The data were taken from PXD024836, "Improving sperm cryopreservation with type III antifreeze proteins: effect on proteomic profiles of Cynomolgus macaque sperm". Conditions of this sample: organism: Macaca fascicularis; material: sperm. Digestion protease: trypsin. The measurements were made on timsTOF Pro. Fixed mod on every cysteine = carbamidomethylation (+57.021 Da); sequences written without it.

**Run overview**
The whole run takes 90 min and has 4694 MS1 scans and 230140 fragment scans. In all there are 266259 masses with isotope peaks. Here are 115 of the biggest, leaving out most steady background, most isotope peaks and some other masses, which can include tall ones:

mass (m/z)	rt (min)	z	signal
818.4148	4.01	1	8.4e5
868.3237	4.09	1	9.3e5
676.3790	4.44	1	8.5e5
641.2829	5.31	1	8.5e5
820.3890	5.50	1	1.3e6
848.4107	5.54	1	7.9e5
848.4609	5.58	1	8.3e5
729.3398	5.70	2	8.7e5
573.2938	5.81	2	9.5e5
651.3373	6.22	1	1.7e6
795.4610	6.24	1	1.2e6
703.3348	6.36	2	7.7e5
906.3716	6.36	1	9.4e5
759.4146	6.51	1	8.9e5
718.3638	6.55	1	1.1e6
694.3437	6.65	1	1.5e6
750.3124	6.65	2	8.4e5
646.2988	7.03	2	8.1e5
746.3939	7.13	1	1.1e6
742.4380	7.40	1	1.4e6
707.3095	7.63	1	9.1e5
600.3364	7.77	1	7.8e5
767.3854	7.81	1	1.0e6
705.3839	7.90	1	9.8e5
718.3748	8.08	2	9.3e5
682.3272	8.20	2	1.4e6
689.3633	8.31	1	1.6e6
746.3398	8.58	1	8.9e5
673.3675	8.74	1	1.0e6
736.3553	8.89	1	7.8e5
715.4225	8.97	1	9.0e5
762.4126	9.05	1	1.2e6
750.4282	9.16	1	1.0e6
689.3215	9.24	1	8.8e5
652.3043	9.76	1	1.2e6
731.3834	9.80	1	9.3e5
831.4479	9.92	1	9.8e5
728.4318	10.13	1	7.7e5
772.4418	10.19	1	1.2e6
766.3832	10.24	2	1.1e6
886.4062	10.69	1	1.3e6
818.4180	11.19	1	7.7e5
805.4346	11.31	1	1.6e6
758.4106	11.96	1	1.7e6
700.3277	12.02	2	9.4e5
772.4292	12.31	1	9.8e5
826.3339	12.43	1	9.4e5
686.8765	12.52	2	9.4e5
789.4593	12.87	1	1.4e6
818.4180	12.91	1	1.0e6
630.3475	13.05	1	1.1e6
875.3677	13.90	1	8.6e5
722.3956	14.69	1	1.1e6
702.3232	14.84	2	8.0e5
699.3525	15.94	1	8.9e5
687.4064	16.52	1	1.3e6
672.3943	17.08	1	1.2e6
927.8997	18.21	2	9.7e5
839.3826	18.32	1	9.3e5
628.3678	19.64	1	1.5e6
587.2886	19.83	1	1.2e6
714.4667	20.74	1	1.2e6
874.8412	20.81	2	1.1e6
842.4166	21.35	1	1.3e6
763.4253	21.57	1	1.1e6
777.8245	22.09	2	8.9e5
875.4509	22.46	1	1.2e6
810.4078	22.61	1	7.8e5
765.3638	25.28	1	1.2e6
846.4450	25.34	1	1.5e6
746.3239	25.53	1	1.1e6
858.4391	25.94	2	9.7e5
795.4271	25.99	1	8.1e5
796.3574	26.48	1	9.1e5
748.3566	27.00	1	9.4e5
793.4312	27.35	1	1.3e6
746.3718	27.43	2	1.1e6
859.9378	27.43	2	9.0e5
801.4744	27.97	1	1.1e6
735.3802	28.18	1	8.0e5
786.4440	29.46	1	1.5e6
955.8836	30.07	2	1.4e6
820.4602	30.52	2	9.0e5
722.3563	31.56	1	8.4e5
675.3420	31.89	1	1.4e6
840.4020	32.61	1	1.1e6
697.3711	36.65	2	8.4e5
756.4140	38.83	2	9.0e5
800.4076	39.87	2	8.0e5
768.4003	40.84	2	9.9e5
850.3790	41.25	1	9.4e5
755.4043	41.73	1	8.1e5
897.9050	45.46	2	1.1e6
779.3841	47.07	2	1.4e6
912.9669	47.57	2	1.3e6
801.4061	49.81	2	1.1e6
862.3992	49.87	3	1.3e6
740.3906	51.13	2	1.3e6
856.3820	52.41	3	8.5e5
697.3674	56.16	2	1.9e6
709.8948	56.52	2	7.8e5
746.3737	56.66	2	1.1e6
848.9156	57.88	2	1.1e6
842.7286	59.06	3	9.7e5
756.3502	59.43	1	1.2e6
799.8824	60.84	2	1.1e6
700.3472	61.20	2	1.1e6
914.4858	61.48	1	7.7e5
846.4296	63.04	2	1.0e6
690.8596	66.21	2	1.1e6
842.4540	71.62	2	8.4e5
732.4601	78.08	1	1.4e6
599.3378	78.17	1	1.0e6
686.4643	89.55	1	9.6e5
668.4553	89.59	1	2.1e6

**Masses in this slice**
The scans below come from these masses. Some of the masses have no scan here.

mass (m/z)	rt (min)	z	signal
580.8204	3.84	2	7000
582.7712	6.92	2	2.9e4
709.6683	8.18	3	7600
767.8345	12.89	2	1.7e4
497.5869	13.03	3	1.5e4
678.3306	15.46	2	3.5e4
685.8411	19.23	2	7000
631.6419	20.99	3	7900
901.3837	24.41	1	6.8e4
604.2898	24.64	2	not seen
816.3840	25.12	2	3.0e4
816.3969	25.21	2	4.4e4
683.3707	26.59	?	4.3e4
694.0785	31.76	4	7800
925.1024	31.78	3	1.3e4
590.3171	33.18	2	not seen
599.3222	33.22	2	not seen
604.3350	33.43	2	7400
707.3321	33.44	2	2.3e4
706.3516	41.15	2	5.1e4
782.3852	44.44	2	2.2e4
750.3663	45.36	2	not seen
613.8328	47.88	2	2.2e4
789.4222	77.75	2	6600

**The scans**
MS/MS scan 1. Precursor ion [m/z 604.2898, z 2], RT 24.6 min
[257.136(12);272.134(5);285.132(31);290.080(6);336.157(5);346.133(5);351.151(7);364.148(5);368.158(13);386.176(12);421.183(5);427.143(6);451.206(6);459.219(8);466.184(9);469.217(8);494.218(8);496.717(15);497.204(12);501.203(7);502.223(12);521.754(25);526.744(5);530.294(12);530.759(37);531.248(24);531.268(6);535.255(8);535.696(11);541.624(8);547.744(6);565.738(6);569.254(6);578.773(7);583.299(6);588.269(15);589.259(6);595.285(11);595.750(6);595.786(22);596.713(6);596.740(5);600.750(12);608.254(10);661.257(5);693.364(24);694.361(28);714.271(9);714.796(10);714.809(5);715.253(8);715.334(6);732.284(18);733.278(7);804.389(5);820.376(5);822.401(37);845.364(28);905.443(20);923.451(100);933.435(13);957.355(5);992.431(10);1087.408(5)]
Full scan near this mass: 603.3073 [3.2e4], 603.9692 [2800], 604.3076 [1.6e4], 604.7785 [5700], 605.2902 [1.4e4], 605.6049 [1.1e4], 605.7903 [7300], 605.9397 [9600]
Peak annotations: {"y5": 530.294, "y6": 693.364, "y7": 822.401, "y8": 923.451, "y9^2+": 530.759, "b2": 285.132, "b3": 386.176, "b6^2+": 368.158, "y2-NH3": 272.134, "y7-H2O": 804.389, "y8-H2O": 905.443, "y9-H2O^2+": 521.754, "b4-H2O": 497.204, "b8-H2O^2+": 451.206, "a2": 257.136, "p-H2O^2+": 595.285, "p-NH3^2+": 595.786}
Best match: FHTEYGALNR [99%]

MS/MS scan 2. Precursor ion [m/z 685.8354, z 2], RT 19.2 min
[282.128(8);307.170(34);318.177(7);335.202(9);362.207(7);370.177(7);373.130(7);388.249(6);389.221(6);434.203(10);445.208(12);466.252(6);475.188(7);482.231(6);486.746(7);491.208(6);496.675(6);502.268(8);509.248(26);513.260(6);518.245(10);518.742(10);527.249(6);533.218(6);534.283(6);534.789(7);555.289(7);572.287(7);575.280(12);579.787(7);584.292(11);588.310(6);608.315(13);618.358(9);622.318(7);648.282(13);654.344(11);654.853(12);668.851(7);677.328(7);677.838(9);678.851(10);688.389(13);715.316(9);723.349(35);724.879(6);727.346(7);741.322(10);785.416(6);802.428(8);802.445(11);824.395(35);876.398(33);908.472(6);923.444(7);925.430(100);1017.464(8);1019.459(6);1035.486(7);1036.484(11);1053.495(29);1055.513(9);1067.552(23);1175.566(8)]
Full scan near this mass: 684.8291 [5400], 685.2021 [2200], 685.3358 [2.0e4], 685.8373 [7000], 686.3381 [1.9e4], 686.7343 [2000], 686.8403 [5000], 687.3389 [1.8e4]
Peak annotations: {"y5": 509.248, "y6": 608.315, "y7": 723.349, "y8": 824.395, "y9": 925.430, "y10": 1053.495, "y10^2+": 527.249, "b3": 318.177, "b10": 1036.484, "y10-H2O": 1035.486, "y10-H2O^2+": 518.245, "y10-NH3^2+": 518.742, "y11-NH3^2+": 575.280, "b10-NH3": 1019.459, "p-NH3^2+": 677.328}
Best match: GFIQTTDVSSSTK [99%]

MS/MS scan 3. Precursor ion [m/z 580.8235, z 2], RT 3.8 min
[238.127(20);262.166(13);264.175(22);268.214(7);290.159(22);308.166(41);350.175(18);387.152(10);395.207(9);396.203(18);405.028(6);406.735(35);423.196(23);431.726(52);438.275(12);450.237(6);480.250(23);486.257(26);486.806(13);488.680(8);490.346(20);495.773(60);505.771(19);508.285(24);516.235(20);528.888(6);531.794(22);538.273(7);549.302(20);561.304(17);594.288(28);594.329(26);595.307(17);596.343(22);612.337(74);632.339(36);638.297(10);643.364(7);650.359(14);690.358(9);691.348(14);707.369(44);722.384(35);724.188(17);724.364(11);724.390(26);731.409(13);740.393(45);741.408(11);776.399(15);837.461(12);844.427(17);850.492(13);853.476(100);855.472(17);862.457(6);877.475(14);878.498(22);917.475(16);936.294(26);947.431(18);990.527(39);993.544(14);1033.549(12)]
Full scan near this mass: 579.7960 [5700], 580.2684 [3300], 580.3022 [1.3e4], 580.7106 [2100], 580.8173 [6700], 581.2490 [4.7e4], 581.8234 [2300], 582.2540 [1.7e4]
Peak annotations: {"y5": 612.337, "y6": 740.393, "y7": 853.476, "y8": 990.527, "y8^2+": 495.773, "b3": 308.166, "b5": 549.302, "b8": 877.475, "y5-H2O": 594.329, "y5-NH3": 595.307, "y6-H2O": 722.384, "b3-H2O": 290.159, "b6-H2O": 632.339, "b7-H2O": 731.409, "AHLQ internal": 450.237, "HLQT internal": 480.250}
Best match: VAHLQTVQHK [50%]; alternatively VAHIQTVQHK [50%]

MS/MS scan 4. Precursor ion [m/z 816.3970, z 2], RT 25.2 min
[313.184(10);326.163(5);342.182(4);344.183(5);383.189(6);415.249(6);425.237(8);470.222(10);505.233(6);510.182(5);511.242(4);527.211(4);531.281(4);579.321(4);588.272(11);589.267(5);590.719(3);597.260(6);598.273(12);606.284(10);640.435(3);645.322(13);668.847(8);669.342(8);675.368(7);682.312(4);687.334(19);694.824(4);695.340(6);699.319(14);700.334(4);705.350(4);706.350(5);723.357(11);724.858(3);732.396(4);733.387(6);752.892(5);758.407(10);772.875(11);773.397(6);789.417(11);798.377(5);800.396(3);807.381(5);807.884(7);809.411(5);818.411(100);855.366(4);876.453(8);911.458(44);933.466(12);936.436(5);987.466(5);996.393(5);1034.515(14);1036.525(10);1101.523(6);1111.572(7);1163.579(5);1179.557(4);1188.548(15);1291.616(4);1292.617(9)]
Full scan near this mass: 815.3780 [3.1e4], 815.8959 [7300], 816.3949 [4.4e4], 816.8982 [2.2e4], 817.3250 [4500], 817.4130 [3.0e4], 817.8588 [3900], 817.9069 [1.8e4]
Peak annotations: {"y7": 675.368, "y8": 732.396, "y9": 789.417, "y10": 876.453, "y11": 933.466, "y12": 1034.515, "y14": 1291.616, "y17^2+": 772.875, "b5": 470.222, "b6": 598.273, "b7": 699.319, "y15-NH3^2+": 687.334, "b7-NH3": 682.312, "p-H2O^2+": 807.381, "p-NH3^2+": 807.884, "PGVE internal": 383.189, "PGVEQ internal": 511.242}
Best match: SPGVEQTGSGGPGGGFLK [90%]
Probably mixed in: ELTVSNNDINEAGVR (2+, m/z 815.90): y5 531.281, y6 645.322, y7 758.407, y10 1101.523, y11 1188.548

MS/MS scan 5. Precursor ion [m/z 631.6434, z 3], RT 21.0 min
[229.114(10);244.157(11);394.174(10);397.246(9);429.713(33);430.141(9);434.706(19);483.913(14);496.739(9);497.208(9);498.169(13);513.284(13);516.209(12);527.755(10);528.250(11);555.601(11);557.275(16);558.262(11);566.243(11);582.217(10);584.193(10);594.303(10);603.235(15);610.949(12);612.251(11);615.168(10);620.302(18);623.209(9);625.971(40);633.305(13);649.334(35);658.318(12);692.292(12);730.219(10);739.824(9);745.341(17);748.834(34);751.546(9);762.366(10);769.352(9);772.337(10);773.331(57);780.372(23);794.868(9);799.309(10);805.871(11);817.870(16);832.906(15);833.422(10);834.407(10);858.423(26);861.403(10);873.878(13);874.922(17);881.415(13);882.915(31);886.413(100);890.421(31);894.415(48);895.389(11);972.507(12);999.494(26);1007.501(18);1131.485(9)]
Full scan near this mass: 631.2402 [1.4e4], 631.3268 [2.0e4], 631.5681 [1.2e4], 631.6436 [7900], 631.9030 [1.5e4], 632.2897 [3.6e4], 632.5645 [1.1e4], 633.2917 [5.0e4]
Peak annotations: {"y3": 397.246, "y5": 649.334, "y6": 780.372, "y7": 894.415, "y8": 1007.501, "y14^2+": 832.906, "y14^3+": 555.601, "y15^2+": 890.421, "b2": 229.114, "b7": 773.331, "b8": 886.413, "b9": 999.494, "b10^2+": 557.275, "b13^2+": 748.834, "y6-H2O": 762.366, "y15-H2O^2+": 881.415, "b8-H2O^2+": 434.706, "b13-H2O^2+": 739.824, "a7": 745.341, "a8": 858.423, "p-NH3^3+": 625.971, "MHDL internal": 497.208, "NMHD internal": 498.169}
Best match: IDTDRDGIINMHDLHK [99%]

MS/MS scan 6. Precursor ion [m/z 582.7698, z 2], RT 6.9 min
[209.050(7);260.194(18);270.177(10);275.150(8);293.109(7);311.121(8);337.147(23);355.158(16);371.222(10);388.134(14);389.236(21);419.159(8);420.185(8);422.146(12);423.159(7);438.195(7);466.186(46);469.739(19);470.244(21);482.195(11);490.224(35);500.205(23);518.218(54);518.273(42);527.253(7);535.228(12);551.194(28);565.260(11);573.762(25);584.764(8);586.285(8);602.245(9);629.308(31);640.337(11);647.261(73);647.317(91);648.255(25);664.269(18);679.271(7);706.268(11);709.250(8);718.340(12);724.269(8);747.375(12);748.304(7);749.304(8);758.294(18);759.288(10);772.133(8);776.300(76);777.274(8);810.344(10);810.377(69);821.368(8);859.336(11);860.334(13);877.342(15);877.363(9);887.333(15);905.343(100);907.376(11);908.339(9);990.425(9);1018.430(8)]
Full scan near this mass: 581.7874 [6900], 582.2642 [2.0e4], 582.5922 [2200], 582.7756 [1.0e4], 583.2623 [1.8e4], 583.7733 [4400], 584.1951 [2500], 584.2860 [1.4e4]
Peak annotations: {"y2": 260.194, "y3": 389.236, "y4": 518.273, "y5": 647.317, "y6": 810.377, "y7^2+": 469.739, "y8^2+": 527.253, "b3": 355.158, "b4": 518.218, "b5": 647.261, "b6": 776.300, "b7": 905.343, "b8": 1018.430, "y3-H2O": 371.222, "y5-H2O": 629.308, "b2-H2O": 209.050, "b3-H2O": 337.147, "b4-H2O": 500.205, "b6-H2O": 758.294, "b7-H2O": 887.333, "a4": 490.224, "a6": 748.304, "a7": 877.342, "a8": 990.425, "p-H2O^2+": 573.762, "YE internal": 293.109, "EEE internal": 388.134, "YEEE internal": 551.194, "y7^2+ iso1": 470.244}
Best match: [Glu->pyro-Glu]-EDKYEEEIK [90%]

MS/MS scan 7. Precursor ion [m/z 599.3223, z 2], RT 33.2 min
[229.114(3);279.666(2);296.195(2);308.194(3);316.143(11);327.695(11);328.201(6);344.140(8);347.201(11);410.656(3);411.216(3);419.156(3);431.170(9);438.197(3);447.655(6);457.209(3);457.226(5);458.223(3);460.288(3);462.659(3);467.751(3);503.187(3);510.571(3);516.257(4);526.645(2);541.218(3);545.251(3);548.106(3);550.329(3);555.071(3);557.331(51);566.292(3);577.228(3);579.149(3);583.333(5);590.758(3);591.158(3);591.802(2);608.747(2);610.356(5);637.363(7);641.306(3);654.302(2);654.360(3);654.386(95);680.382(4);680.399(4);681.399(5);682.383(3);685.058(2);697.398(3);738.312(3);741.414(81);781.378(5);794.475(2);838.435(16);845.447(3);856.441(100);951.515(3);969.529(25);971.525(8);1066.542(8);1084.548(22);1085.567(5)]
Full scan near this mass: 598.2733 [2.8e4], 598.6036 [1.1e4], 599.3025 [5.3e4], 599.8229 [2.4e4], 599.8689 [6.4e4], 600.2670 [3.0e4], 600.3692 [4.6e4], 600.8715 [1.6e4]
Peak annotations: {"y3": 347.201, "y4": 460.288, "y5": 557.331, "y6": 654.386, "y6^2+": 327.695, "y7": 741.414, "y8": 856.441, "y9": 969.529, "y10": 1084.548, "b2": 229.114, "b4": 457.226, "b6": 641.306, "y6-NH3": 637.363, "y8-H2O": 838.435, "y9-H2O": 951.515, "y10-H2O": 1066.542, "PPI internal": 308.194, "DID internal": 344.140, "DIDS internal": 431.170}
Best match: LDIDSPPITAR [99%]

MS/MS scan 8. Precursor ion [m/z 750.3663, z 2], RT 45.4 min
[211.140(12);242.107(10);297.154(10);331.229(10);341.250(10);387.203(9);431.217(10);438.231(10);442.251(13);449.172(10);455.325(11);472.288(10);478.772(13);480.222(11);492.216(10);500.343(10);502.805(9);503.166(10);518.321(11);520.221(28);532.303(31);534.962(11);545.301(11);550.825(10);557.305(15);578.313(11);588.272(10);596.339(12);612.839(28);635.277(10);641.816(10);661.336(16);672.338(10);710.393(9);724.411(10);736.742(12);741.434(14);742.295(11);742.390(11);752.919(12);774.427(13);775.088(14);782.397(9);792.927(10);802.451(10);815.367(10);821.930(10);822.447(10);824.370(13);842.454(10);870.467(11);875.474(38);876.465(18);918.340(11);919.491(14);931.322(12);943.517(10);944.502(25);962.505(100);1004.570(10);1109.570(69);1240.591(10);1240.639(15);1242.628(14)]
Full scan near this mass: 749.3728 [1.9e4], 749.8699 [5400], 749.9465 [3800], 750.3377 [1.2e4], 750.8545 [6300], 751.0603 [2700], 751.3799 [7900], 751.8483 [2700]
Peak annotations: {"y3": 331.229, "y5": 532.303, "y7": 774.427, "y8": 875.474, "y9": 962.505, "y10": 1109.570, "y9-H2O": 944.502, "b5-H2O": 520.221}
Best match: GTTMFSTLENSAIK [99%]

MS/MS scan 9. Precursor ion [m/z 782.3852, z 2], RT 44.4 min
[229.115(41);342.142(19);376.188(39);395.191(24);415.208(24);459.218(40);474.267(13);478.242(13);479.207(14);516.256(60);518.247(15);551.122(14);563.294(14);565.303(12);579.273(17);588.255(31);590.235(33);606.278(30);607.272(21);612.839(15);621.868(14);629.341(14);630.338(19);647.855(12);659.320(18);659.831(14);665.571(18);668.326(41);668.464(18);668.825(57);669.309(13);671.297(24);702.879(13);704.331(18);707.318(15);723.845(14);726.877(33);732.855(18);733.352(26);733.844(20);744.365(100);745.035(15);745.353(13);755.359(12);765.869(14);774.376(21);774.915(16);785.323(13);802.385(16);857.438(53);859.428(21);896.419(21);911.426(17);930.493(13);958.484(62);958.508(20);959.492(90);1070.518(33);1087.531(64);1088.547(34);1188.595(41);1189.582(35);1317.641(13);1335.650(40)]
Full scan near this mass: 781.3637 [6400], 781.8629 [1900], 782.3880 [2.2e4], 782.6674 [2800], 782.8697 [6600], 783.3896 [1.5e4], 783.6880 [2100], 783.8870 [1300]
Peak annotations: {"y3": 415.208, "y4": 516.256, "y5": 629.341, "y6": 744.365, "y7": 857.438, "y8": 958.508, "y9": 1087.531, "y10": 1188.595, "y11": 1335.650, "y11^2+": 668.326, "y12^2+": 732.855, "b2": 229.115, "b3": 376.188, "b5": 606.278, "b6": 707.318, "y9-NH3": 1070.518, "y11-H2O": 1317.641, "y11-H2O^2+": 659.320, "y11-NH3^2+": 659.831, "y12-H2O^2+": 723.845, "b4-H2O": 459.218, "b5-H2O": 588.255, "b7-H2O": 802.385, "FTET internal": 479.207, "y11^2+ iso1": 668.825, "y12^2+ iso1": 733.352}
Best match: VEFTETLDITHMK [99%]

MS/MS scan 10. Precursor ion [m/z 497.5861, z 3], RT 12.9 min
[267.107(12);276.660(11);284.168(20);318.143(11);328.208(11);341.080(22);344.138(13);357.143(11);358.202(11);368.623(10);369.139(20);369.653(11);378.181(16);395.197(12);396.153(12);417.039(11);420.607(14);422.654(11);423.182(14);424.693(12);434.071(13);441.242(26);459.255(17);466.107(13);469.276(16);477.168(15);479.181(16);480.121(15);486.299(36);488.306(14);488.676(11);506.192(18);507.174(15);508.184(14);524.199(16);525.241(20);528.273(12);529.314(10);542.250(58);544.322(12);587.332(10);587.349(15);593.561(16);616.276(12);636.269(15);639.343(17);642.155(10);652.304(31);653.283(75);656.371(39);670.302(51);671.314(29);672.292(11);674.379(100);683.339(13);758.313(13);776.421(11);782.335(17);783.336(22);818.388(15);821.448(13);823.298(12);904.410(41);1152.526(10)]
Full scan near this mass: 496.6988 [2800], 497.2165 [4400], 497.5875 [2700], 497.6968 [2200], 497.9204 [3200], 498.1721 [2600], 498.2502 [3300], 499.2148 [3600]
Peak annotations: {"y2": 284.168, "y4": 542.250, "y5": 670.302, "y7": 904.410, "y9": 1152.526, "b4": 486.299, "b5": 587.349, "b6": 674.379, "b7": 821.448, "y3-H2O": 395.197, "y5-H2O": 652.304, "y5-NH3": 653.283, "b4-NH3": 469.276, "b6-H2O": 656.371, "EH internal": 267.107, "PLFT internal": 459.255}
Best match: KPLFTSFQEEHK [99%]

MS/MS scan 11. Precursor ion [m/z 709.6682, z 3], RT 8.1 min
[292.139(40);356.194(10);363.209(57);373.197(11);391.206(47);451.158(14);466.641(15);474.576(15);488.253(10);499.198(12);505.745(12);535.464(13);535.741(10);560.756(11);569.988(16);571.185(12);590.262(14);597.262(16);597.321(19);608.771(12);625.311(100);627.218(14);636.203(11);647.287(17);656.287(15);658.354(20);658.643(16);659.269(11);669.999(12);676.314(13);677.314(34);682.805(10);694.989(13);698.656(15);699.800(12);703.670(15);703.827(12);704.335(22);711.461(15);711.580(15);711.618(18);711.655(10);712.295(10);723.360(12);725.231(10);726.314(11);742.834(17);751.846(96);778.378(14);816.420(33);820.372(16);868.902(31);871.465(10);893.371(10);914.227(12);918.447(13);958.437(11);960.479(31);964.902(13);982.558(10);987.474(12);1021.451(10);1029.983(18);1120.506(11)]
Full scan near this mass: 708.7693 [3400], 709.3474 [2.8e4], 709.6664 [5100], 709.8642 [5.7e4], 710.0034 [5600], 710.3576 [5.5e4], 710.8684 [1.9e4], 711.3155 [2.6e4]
Peak annotations: {"y5": 658.354, "y7": 816.420, "y9": 960.479, "y10": 1120.506, "y10^2+": 560.756, "y14^2+": 751.846, "y15^2+": 820.372, "y16^2+": 868.902, "y17^2+": 918.447, "y19^3+": 677.314, "b3": 292.139, "b4": 391.206, "b5": 488.253, "b6": 625.311, "b13^2+": 656.287, "b14^2+": 699.800, "y14-H2O^2+": 742.834, "b4-H2O": 373.197, "b13-H2O^2+": 647.287, "b15-H2O^2+": 726.314, "a4": 363.209, "a6": 597.321, "p-H2O^3+": 703.670}
Best match: PGHVPHPPSTCGSSALQNQR [90%]

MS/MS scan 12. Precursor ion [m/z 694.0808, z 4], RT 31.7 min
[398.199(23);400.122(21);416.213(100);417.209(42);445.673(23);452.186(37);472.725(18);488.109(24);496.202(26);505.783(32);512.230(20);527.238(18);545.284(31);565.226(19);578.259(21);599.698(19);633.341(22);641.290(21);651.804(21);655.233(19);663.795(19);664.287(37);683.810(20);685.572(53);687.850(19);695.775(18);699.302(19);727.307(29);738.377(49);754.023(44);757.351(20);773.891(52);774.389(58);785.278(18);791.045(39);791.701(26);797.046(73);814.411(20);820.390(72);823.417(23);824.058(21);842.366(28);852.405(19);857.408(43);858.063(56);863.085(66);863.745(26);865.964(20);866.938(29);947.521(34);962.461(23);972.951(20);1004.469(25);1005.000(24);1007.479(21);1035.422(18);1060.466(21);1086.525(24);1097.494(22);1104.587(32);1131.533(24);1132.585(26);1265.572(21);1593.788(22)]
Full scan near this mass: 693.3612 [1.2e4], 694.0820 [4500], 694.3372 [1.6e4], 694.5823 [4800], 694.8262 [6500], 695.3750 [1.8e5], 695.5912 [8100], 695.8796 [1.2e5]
Peak annotations: {"y4": 416.213, "y9^2+": 505.783, "y13^2+": 738.377, "y14^2+": 773.891, "y15^2+": 823.417, "y16^2+": 866.938, "y22^3+": 820.390, "y23^3+": 863.085, "b14^2+": 757.351, "b23^3+": 857.408, "y4-H2O": 398.199, "y15-H2O^2+": 814.411, "b12-NH3^2+": 641.290, "AQDH internal": 452.186, "y14^2+ iso1": 774.389}
Best match: GEQAQDHFQSVASQSYRPLEVPDGK [90%]

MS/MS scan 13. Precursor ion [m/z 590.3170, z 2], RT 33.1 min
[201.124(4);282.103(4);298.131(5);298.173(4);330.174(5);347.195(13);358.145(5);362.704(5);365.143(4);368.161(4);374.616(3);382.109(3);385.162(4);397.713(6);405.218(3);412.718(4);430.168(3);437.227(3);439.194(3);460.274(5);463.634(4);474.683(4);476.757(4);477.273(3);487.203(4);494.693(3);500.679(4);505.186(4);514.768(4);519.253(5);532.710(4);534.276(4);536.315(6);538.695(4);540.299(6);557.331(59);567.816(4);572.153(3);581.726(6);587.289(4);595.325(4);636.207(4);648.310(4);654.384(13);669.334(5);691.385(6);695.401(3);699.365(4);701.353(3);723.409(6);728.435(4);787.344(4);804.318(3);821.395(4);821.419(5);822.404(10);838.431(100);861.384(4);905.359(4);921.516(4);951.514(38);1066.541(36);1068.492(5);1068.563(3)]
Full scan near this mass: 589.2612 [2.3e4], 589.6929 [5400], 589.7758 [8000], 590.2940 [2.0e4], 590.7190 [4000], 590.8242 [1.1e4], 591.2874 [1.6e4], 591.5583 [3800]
Against scan 7, the neutral mass is about 18.01 Da lighter. Recurring here: scan 7's y5 and y6. Moved by the same mass: that scan's y7 to 723.409, y8 to 838.431, y9 to 951.514, y10 to 1066.541.
Peak annotations: {"y5": 557.331, "y6": 654.384, "y7": 723.409, "y8": 838.431, "y9": 951.514, "y10": 1066.541, "y3-NH3": 330.174, "a2": 201.124, "DS[Dehydrated]P internal": 282.103}
Best match: LDIDS[Dehydrated]PPITAR [70%]; alternatively LDID[Dehydrated]SPPITAR [15%]

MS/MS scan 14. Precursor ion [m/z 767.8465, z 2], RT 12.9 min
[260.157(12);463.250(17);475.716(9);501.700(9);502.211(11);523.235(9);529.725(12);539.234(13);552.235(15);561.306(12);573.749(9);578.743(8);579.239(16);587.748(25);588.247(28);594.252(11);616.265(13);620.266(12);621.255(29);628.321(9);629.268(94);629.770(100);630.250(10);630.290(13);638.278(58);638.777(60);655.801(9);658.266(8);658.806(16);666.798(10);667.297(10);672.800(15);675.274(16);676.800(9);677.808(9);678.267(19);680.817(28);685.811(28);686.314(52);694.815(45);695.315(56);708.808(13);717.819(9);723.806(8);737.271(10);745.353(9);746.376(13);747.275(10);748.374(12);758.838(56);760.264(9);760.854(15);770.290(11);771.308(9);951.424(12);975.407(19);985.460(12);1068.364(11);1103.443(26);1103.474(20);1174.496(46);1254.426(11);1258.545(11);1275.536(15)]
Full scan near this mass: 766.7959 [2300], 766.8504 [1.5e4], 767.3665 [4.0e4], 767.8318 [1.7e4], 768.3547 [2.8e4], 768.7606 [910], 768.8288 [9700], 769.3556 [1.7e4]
Peak annotations: {"y2": 260.157, "y6": 746.376, "b6": 675.274, "b8": 975.407, "b9": 1103.474, "b9^2+": 552.235, "b10": 1174.496, "b10^2+": 587.748, "b11": 1275.536, "b11^2+": 638.278, "b12^2+": 694.815, "y12-NH3^2+": 708.808, "b7-H2O": 771.308, "b10-H2O^2+": 578.743, "b10-NH3^2+": 579.239, "b11-NH3": 1258.545, "b11-H2O^2+": 629.268, "b11-NH3^2+": 629.770, "b12-H2O^2+": 685.811, "b12-NH3^2+": 686.314, "p-H2O^2+": 758.838, "b10^2+ iso1": 588.247, "b11^2+ iso1": 638.777, "b12^2+ iso1": 695.315}
Best match: TPSDHHNWQATLQ [99%]

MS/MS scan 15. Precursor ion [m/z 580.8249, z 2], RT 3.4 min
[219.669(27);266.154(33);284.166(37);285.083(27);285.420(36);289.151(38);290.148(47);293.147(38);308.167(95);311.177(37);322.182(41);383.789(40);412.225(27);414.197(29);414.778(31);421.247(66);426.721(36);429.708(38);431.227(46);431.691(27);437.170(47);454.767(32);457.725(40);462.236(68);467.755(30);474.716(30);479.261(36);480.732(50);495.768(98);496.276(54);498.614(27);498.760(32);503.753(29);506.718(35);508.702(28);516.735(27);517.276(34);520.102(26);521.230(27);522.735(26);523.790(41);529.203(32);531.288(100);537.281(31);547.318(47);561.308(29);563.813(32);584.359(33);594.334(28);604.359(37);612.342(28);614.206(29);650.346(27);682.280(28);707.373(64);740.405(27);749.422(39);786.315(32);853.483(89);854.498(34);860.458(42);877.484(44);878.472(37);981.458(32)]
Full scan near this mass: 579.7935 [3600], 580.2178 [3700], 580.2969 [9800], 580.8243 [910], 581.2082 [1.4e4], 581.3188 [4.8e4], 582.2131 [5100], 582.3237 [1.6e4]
Peak annotations: {"y2": 284.166, "y3": 412.225, "y5": 612.342, "y6": 740.405, "y7": 853.483, "y8^2+": 495.768, "y9^2+": 531.288, "b3": 308.167, "b4": 421.247, "b6": 650.346, "b7": 749.422, "b8": 877.484, "y5-H2O": 594.334, "b5-H2O^2+": 266.154, "b8-NH3": 860.458, "b9-H2O^2+": 498.760, "AHL internal": 322.182}
Best match: VAHLQTVQHK [50%]; alternatively VAHIQTVQHK [50%]

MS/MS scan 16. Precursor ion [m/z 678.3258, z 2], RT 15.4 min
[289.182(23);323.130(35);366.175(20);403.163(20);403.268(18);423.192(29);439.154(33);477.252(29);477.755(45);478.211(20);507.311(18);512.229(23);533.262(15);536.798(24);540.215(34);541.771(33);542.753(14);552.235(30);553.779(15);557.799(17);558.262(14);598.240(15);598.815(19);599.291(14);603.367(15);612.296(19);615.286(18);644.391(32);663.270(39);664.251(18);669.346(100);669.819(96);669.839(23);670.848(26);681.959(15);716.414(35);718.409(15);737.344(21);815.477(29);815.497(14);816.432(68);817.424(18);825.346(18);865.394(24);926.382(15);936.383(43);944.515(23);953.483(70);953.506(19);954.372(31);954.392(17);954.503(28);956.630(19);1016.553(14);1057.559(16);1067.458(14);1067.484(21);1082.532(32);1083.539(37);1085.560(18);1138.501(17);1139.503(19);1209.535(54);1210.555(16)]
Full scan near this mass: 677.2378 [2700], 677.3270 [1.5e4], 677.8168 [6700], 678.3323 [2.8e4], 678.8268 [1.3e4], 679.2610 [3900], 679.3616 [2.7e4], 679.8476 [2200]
Peak annotations: {"y3": 289.182, "y6": 644.391, "y8": 816.432, "y9": 953.506, "y9^2+": 477.252, "y10": 1082.532, "y10^2+": 541.771, "b3": 403.163, "b4": 540.215, "b7": 825.346, "b8": 954.392, "b9": 1067.484, "b10": 1138.501, "b11": 1209.535, "y10-NH3^2+": 533.262, "b8-H2O": 936.383, "p-NH3^2+": 669.819, "HGDL internal": 423.192, "EHGD internal": 439.154, "y10 iso1": 1083.539, "b10 iso1": 1139.503}
Best match: CIEHGDLELAAK [99%]

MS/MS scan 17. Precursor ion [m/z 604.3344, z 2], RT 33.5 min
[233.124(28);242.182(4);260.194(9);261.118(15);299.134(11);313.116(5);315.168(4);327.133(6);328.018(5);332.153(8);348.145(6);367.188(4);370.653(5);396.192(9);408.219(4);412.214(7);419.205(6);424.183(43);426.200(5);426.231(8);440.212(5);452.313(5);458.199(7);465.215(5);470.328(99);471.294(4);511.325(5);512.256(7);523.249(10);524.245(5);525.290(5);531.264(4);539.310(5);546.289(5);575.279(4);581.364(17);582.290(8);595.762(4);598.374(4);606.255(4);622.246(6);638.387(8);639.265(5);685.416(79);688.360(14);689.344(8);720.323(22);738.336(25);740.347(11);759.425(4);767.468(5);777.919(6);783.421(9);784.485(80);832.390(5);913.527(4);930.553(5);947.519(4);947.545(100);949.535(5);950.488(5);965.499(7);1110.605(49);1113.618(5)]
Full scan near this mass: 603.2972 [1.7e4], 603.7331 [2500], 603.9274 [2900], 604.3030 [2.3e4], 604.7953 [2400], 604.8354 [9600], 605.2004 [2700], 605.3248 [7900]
Peak annotations: {"y2": 260.194, "y4": 470.328, "y6": 685.416, "y7": 784.485, "y8": 947.545, "y9": 1110.605, "b2": 261.118, "b3": 424.183, "b4": 523.249, "b6": 738.336, "y2-H2O": 242.182, "y5-NH3": 581.364, "b6-H2O": 720.323, "a2": 233.124, "YY-CO internal": 299.134, "YY internal": 327.133, "VSQP internal": 412.214, "YYV internal": 426.200, "SQPL internal": 426.231}
Best match: PYYVSQPLLK [99%]

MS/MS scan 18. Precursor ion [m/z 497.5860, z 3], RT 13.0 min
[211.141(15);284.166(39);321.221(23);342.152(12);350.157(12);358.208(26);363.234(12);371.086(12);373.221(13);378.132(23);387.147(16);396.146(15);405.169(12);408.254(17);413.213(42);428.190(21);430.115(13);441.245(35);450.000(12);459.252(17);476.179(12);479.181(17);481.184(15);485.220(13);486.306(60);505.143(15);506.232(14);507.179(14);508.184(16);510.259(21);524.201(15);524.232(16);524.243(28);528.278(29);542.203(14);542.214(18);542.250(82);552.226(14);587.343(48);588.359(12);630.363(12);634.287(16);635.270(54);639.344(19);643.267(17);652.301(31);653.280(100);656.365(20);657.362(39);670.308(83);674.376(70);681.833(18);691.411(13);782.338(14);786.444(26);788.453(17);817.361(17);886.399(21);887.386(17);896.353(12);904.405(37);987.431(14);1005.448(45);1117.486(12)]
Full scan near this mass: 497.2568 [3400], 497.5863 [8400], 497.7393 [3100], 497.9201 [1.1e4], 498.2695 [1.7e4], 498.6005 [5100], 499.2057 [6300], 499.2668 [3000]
The same precursor as scan 10 and at about the same time. Shared peaks include that scan's b4, b5, b6, y2, y4, y5 and y7.
Peak annotations: {"y2": 284.166, "y3": 413.213, "y4": 542.250, "y5": 670.308, "y6": 817.361, "y7": 904.405, "y8": 1005.448, "y11^2+": 681.833, "b4": 486.306, "b5": 587.343, "b6": 674.376, "y4-H2O": 524.243, "y5-H2O": 652.301, "y5-NH3": 653.280, "y7-H2O": 886.399, "y7-NH3": 887.386, "y8-H2O": 987.431, "b3-H2O": 321.221, "b6-H2O": 656.365, "b6-NH3": 657.362, "PL internal": 211.141, "PLF internal": 358.208, "QEE internal": 387.147, "EEH internal": 396.146, "FQE internal": 405.169, "PLFT internal": 459.252, "QEEH internal": 524.201}
Best match: KPLFTSFQEEHK [99%]

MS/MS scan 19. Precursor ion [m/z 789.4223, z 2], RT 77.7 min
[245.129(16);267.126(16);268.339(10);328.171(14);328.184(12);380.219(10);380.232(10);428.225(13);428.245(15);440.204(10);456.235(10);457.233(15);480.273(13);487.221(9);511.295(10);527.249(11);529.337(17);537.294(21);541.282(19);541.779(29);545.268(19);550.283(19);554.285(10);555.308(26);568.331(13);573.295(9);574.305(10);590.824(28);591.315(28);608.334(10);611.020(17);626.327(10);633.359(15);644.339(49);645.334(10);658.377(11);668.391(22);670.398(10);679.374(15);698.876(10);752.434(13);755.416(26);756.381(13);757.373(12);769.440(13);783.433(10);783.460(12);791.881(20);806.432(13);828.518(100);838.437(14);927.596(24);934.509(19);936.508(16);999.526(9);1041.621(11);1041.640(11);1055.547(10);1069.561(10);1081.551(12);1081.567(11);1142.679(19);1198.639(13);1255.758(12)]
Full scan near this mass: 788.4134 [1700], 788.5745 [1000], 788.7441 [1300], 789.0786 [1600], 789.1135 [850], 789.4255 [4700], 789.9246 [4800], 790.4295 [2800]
Peak annotations: {"y2": 267.126, "y3": 380.219, "y9": 934.509, "b2": 245.129, "b6": 573.295, "b7": 644.339, "b13": 1198.639, "y6-H2O": 633.359, "b7-H2O": 626.327, "b12-H2O": 1081.567}
Best match: LMVTGAAPVSATVLTF [60%]; alternatively something unlisted [40%]

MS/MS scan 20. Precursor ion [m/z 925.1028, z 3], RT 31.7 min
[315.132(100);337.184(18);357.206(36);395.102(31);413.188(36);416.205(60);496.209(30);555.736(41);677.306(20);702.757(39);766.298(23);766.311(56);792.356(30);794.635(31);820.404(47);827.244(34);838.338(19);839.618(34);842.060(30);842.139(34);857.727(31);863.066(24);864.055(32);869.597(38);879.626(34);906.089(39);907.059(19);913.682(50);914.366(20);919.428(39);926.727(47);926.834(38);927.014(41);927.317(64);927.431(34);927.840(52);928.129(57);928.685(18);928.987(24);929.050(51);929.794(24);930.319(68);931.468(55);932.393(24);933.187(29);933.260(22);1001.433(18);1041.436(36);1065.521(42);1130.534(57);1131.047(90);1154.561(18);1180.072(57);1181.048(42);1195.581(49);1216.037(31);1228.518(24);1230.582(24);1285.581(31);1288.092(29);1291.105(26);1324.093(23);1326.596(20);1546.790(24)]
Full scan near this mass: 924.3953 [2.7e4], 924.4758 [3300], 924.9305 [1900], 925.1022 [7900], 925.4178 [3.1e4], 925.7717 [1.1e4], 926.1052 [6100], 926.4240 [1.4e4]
Peak annotations: {"y14": 1546.790, "y20^2+": 1130.534, "y22^3+": 820.404, "b3": 315.132, "b7": 766.311, "b9": 1041.436, "b19^2+": 1065.521, "b23^2+": 1285.581, "b5-H2O": 496.209, "b10-H2O^2+": 555.736, "p-NH3^3+": 919.428}
Best match: GEQAQDHFQSVASQSYRPLEVPDGK [90%]

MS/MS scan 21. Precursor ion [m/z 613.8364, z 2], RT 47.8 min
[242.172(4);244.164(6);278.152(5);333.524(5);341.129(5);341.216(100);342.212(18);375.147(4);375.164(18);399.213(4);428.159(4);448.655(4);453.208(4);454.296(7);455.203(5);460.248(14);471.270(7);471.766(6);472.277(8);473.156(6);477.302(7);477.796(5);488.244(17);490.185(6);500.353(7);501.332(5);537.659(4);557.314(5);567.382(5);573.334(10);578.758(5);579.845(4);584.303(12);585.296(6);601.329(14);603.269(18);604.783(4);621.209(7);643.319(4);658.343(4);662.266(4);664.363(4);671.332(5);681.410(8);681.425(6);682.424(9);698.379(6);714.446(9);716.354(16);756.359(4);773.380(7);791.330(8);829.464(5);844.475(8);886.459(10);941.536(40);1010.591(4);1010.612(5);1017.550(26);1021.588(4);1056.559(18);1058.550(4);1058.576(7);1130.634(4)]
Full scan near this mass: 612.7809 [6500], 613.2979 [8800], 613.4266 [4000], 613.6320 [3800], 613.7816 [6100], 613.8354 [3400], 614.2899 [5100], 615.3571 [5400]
Peak annotations: {"y2": 244.164, "y3": 341.216, "y4": 454.296, "y5": 567.382, "y6": 681.425, "y7": 844.475, "y8": 941.536, "y8^2+": 471.270, "y9": 1056.559, "b7": 773.380, "b8": 886.459, "b7-NH3": 756.359, "PYN internal": 375.164, "PYNI internal": 488.244, "PYNIL internal": 601.329, "PYNILP internal": 698.379}
Best match: GLDPYNILPPK [99%]

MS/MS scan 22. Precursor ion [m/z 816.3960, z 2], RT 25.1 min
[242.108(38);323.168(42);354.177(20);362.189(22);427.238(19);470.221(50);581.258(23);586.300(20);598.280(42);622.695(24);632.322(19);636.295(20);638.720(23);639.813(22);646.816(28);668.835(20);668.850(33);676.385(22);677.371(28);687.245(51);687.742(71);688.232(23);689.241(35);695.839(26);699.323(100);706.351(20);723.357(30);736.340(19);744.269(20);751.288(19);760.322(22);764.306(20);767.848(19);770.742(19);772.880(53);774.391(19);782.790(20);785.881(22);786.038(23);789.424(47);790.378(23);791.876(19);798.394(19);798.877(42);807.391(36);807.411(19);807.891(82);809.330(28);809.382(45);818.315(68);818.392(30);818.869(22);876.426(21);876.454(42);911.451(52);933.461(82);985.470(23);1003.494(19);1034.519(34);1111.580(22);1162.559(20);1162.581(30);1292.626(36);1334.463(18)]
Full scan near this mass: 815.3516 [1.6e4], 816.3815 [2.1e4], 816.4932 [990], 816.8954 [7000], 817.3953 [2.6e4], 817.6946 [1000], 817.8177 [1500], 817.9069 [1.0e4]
The same precursor as scan 4 and at about the same time. The peaks in common include scan 4's b5, b6, b7, y9, y10, y11, y12 and y17^2+.
Peak annotations: {"y9": 789.424, "y10": 876.454, "y11": 933.461, "y12": 1034.519, "y13": 1162.581, "y15^2+": 695.839, "y17^2+": 772.880, "b3": 242.108, "b5": 470.221, "b6": 598.280, "b7": 699.323, "b4-H2O": 323.168, "b6-NH3": 581.258, "p-H2O^2+": 807.391, "p-NH3^2+": 807.891}
Best match: SPGVEQTGSGGPGGGFLK [90%]

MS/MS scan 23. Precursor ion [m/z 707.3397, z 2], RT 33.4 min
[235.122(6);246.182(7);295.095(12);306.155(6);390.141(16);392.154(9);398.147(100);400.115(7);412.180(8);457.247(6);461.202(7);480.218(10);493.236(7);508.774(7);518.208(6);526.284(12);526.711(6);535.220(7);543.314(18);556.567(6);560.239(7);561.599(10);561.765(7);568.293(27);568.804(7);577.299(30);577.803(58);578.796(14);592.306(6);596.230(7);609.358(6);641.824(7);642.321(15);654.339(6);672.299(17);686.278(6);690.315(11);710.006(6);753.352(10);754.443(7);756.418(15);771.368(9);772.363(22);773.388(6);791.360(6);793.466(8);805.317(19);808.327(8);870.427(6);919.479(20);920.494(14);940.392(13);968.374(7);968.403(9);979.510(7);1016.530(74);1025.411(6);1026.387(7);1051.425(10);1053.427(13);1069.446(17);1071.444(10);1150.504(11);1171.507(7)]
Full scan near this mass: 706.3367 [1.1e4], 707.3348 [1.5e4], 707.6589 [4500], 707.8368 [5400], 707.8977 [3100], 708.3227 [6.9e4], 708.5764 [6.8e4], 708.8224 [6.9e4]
Peak annotations: {"y2": 246.182, "y5": 609.358, "y6": 756.418, "y7": 919.479, "y8": 1016.530, "y8^2+": 508.774, "y9^2+": 577.299, "y10^2+": 641.824, "b3": 398.147, "b7": 968.403, "b8": 1069.446, "b8^2+": 535.220, "y9-H2O^2+": 568.293, "b8-H2O": 1051.425, "b9-H2O": 1150.504, "a7": 940.392, "PYFYT internal": 672.299, "PYFYTV internal": 771.368}
Best match: MEHPYFYTVVK [99%]

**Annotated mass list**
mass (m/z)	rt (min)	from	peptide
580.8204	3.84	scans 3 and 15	VAHLQTVQHK (I or L uncertain)
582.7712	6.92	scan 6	[Glu->pyro-Glu]-EDKYEEEIK
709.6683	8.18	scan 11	PGHVPHPPSTCGSSALQNQR
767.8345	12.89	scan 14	TPSDHHNWQATLQ
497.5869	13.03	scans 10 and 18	KPLFTSFQEEHK
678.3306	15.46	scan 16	CIEHGDLELAAK
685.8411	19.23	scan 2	GFIQTTDVSSSTK
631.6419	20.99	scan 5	IDTDRDGIINMHDLHK
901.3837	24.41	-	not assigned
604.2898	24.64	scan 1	FHTEYGALNR
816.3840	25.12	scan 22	SPGVEQTGSGGPGGGFLK
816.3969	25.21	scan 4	SPGVEQTGSGGPGGGFLK
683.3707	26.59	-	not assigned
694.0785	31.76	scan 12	GEQAQDHFQSVASQSYRPLEVPDGK
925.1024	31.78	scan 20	GEQAQDHFQSVASQSYRPLEVPDGK
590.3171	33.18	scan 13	LDIDS[Dehydrated]PPITAR (site uncertain)
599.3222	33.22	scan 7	LDIDSPPITAR
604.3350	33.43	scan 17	PYYVSQPLLK
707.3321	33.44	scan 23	MEHPYFYTVVK
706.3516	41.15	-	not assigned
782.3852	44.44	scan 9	VEFTETLDITHMK
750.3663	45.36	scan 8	GTTMFSTLENSAIK
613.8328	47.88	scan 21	GLDPYNILPPK
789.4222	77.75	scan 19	LMVTGAAPVSATVLTF (uncertain)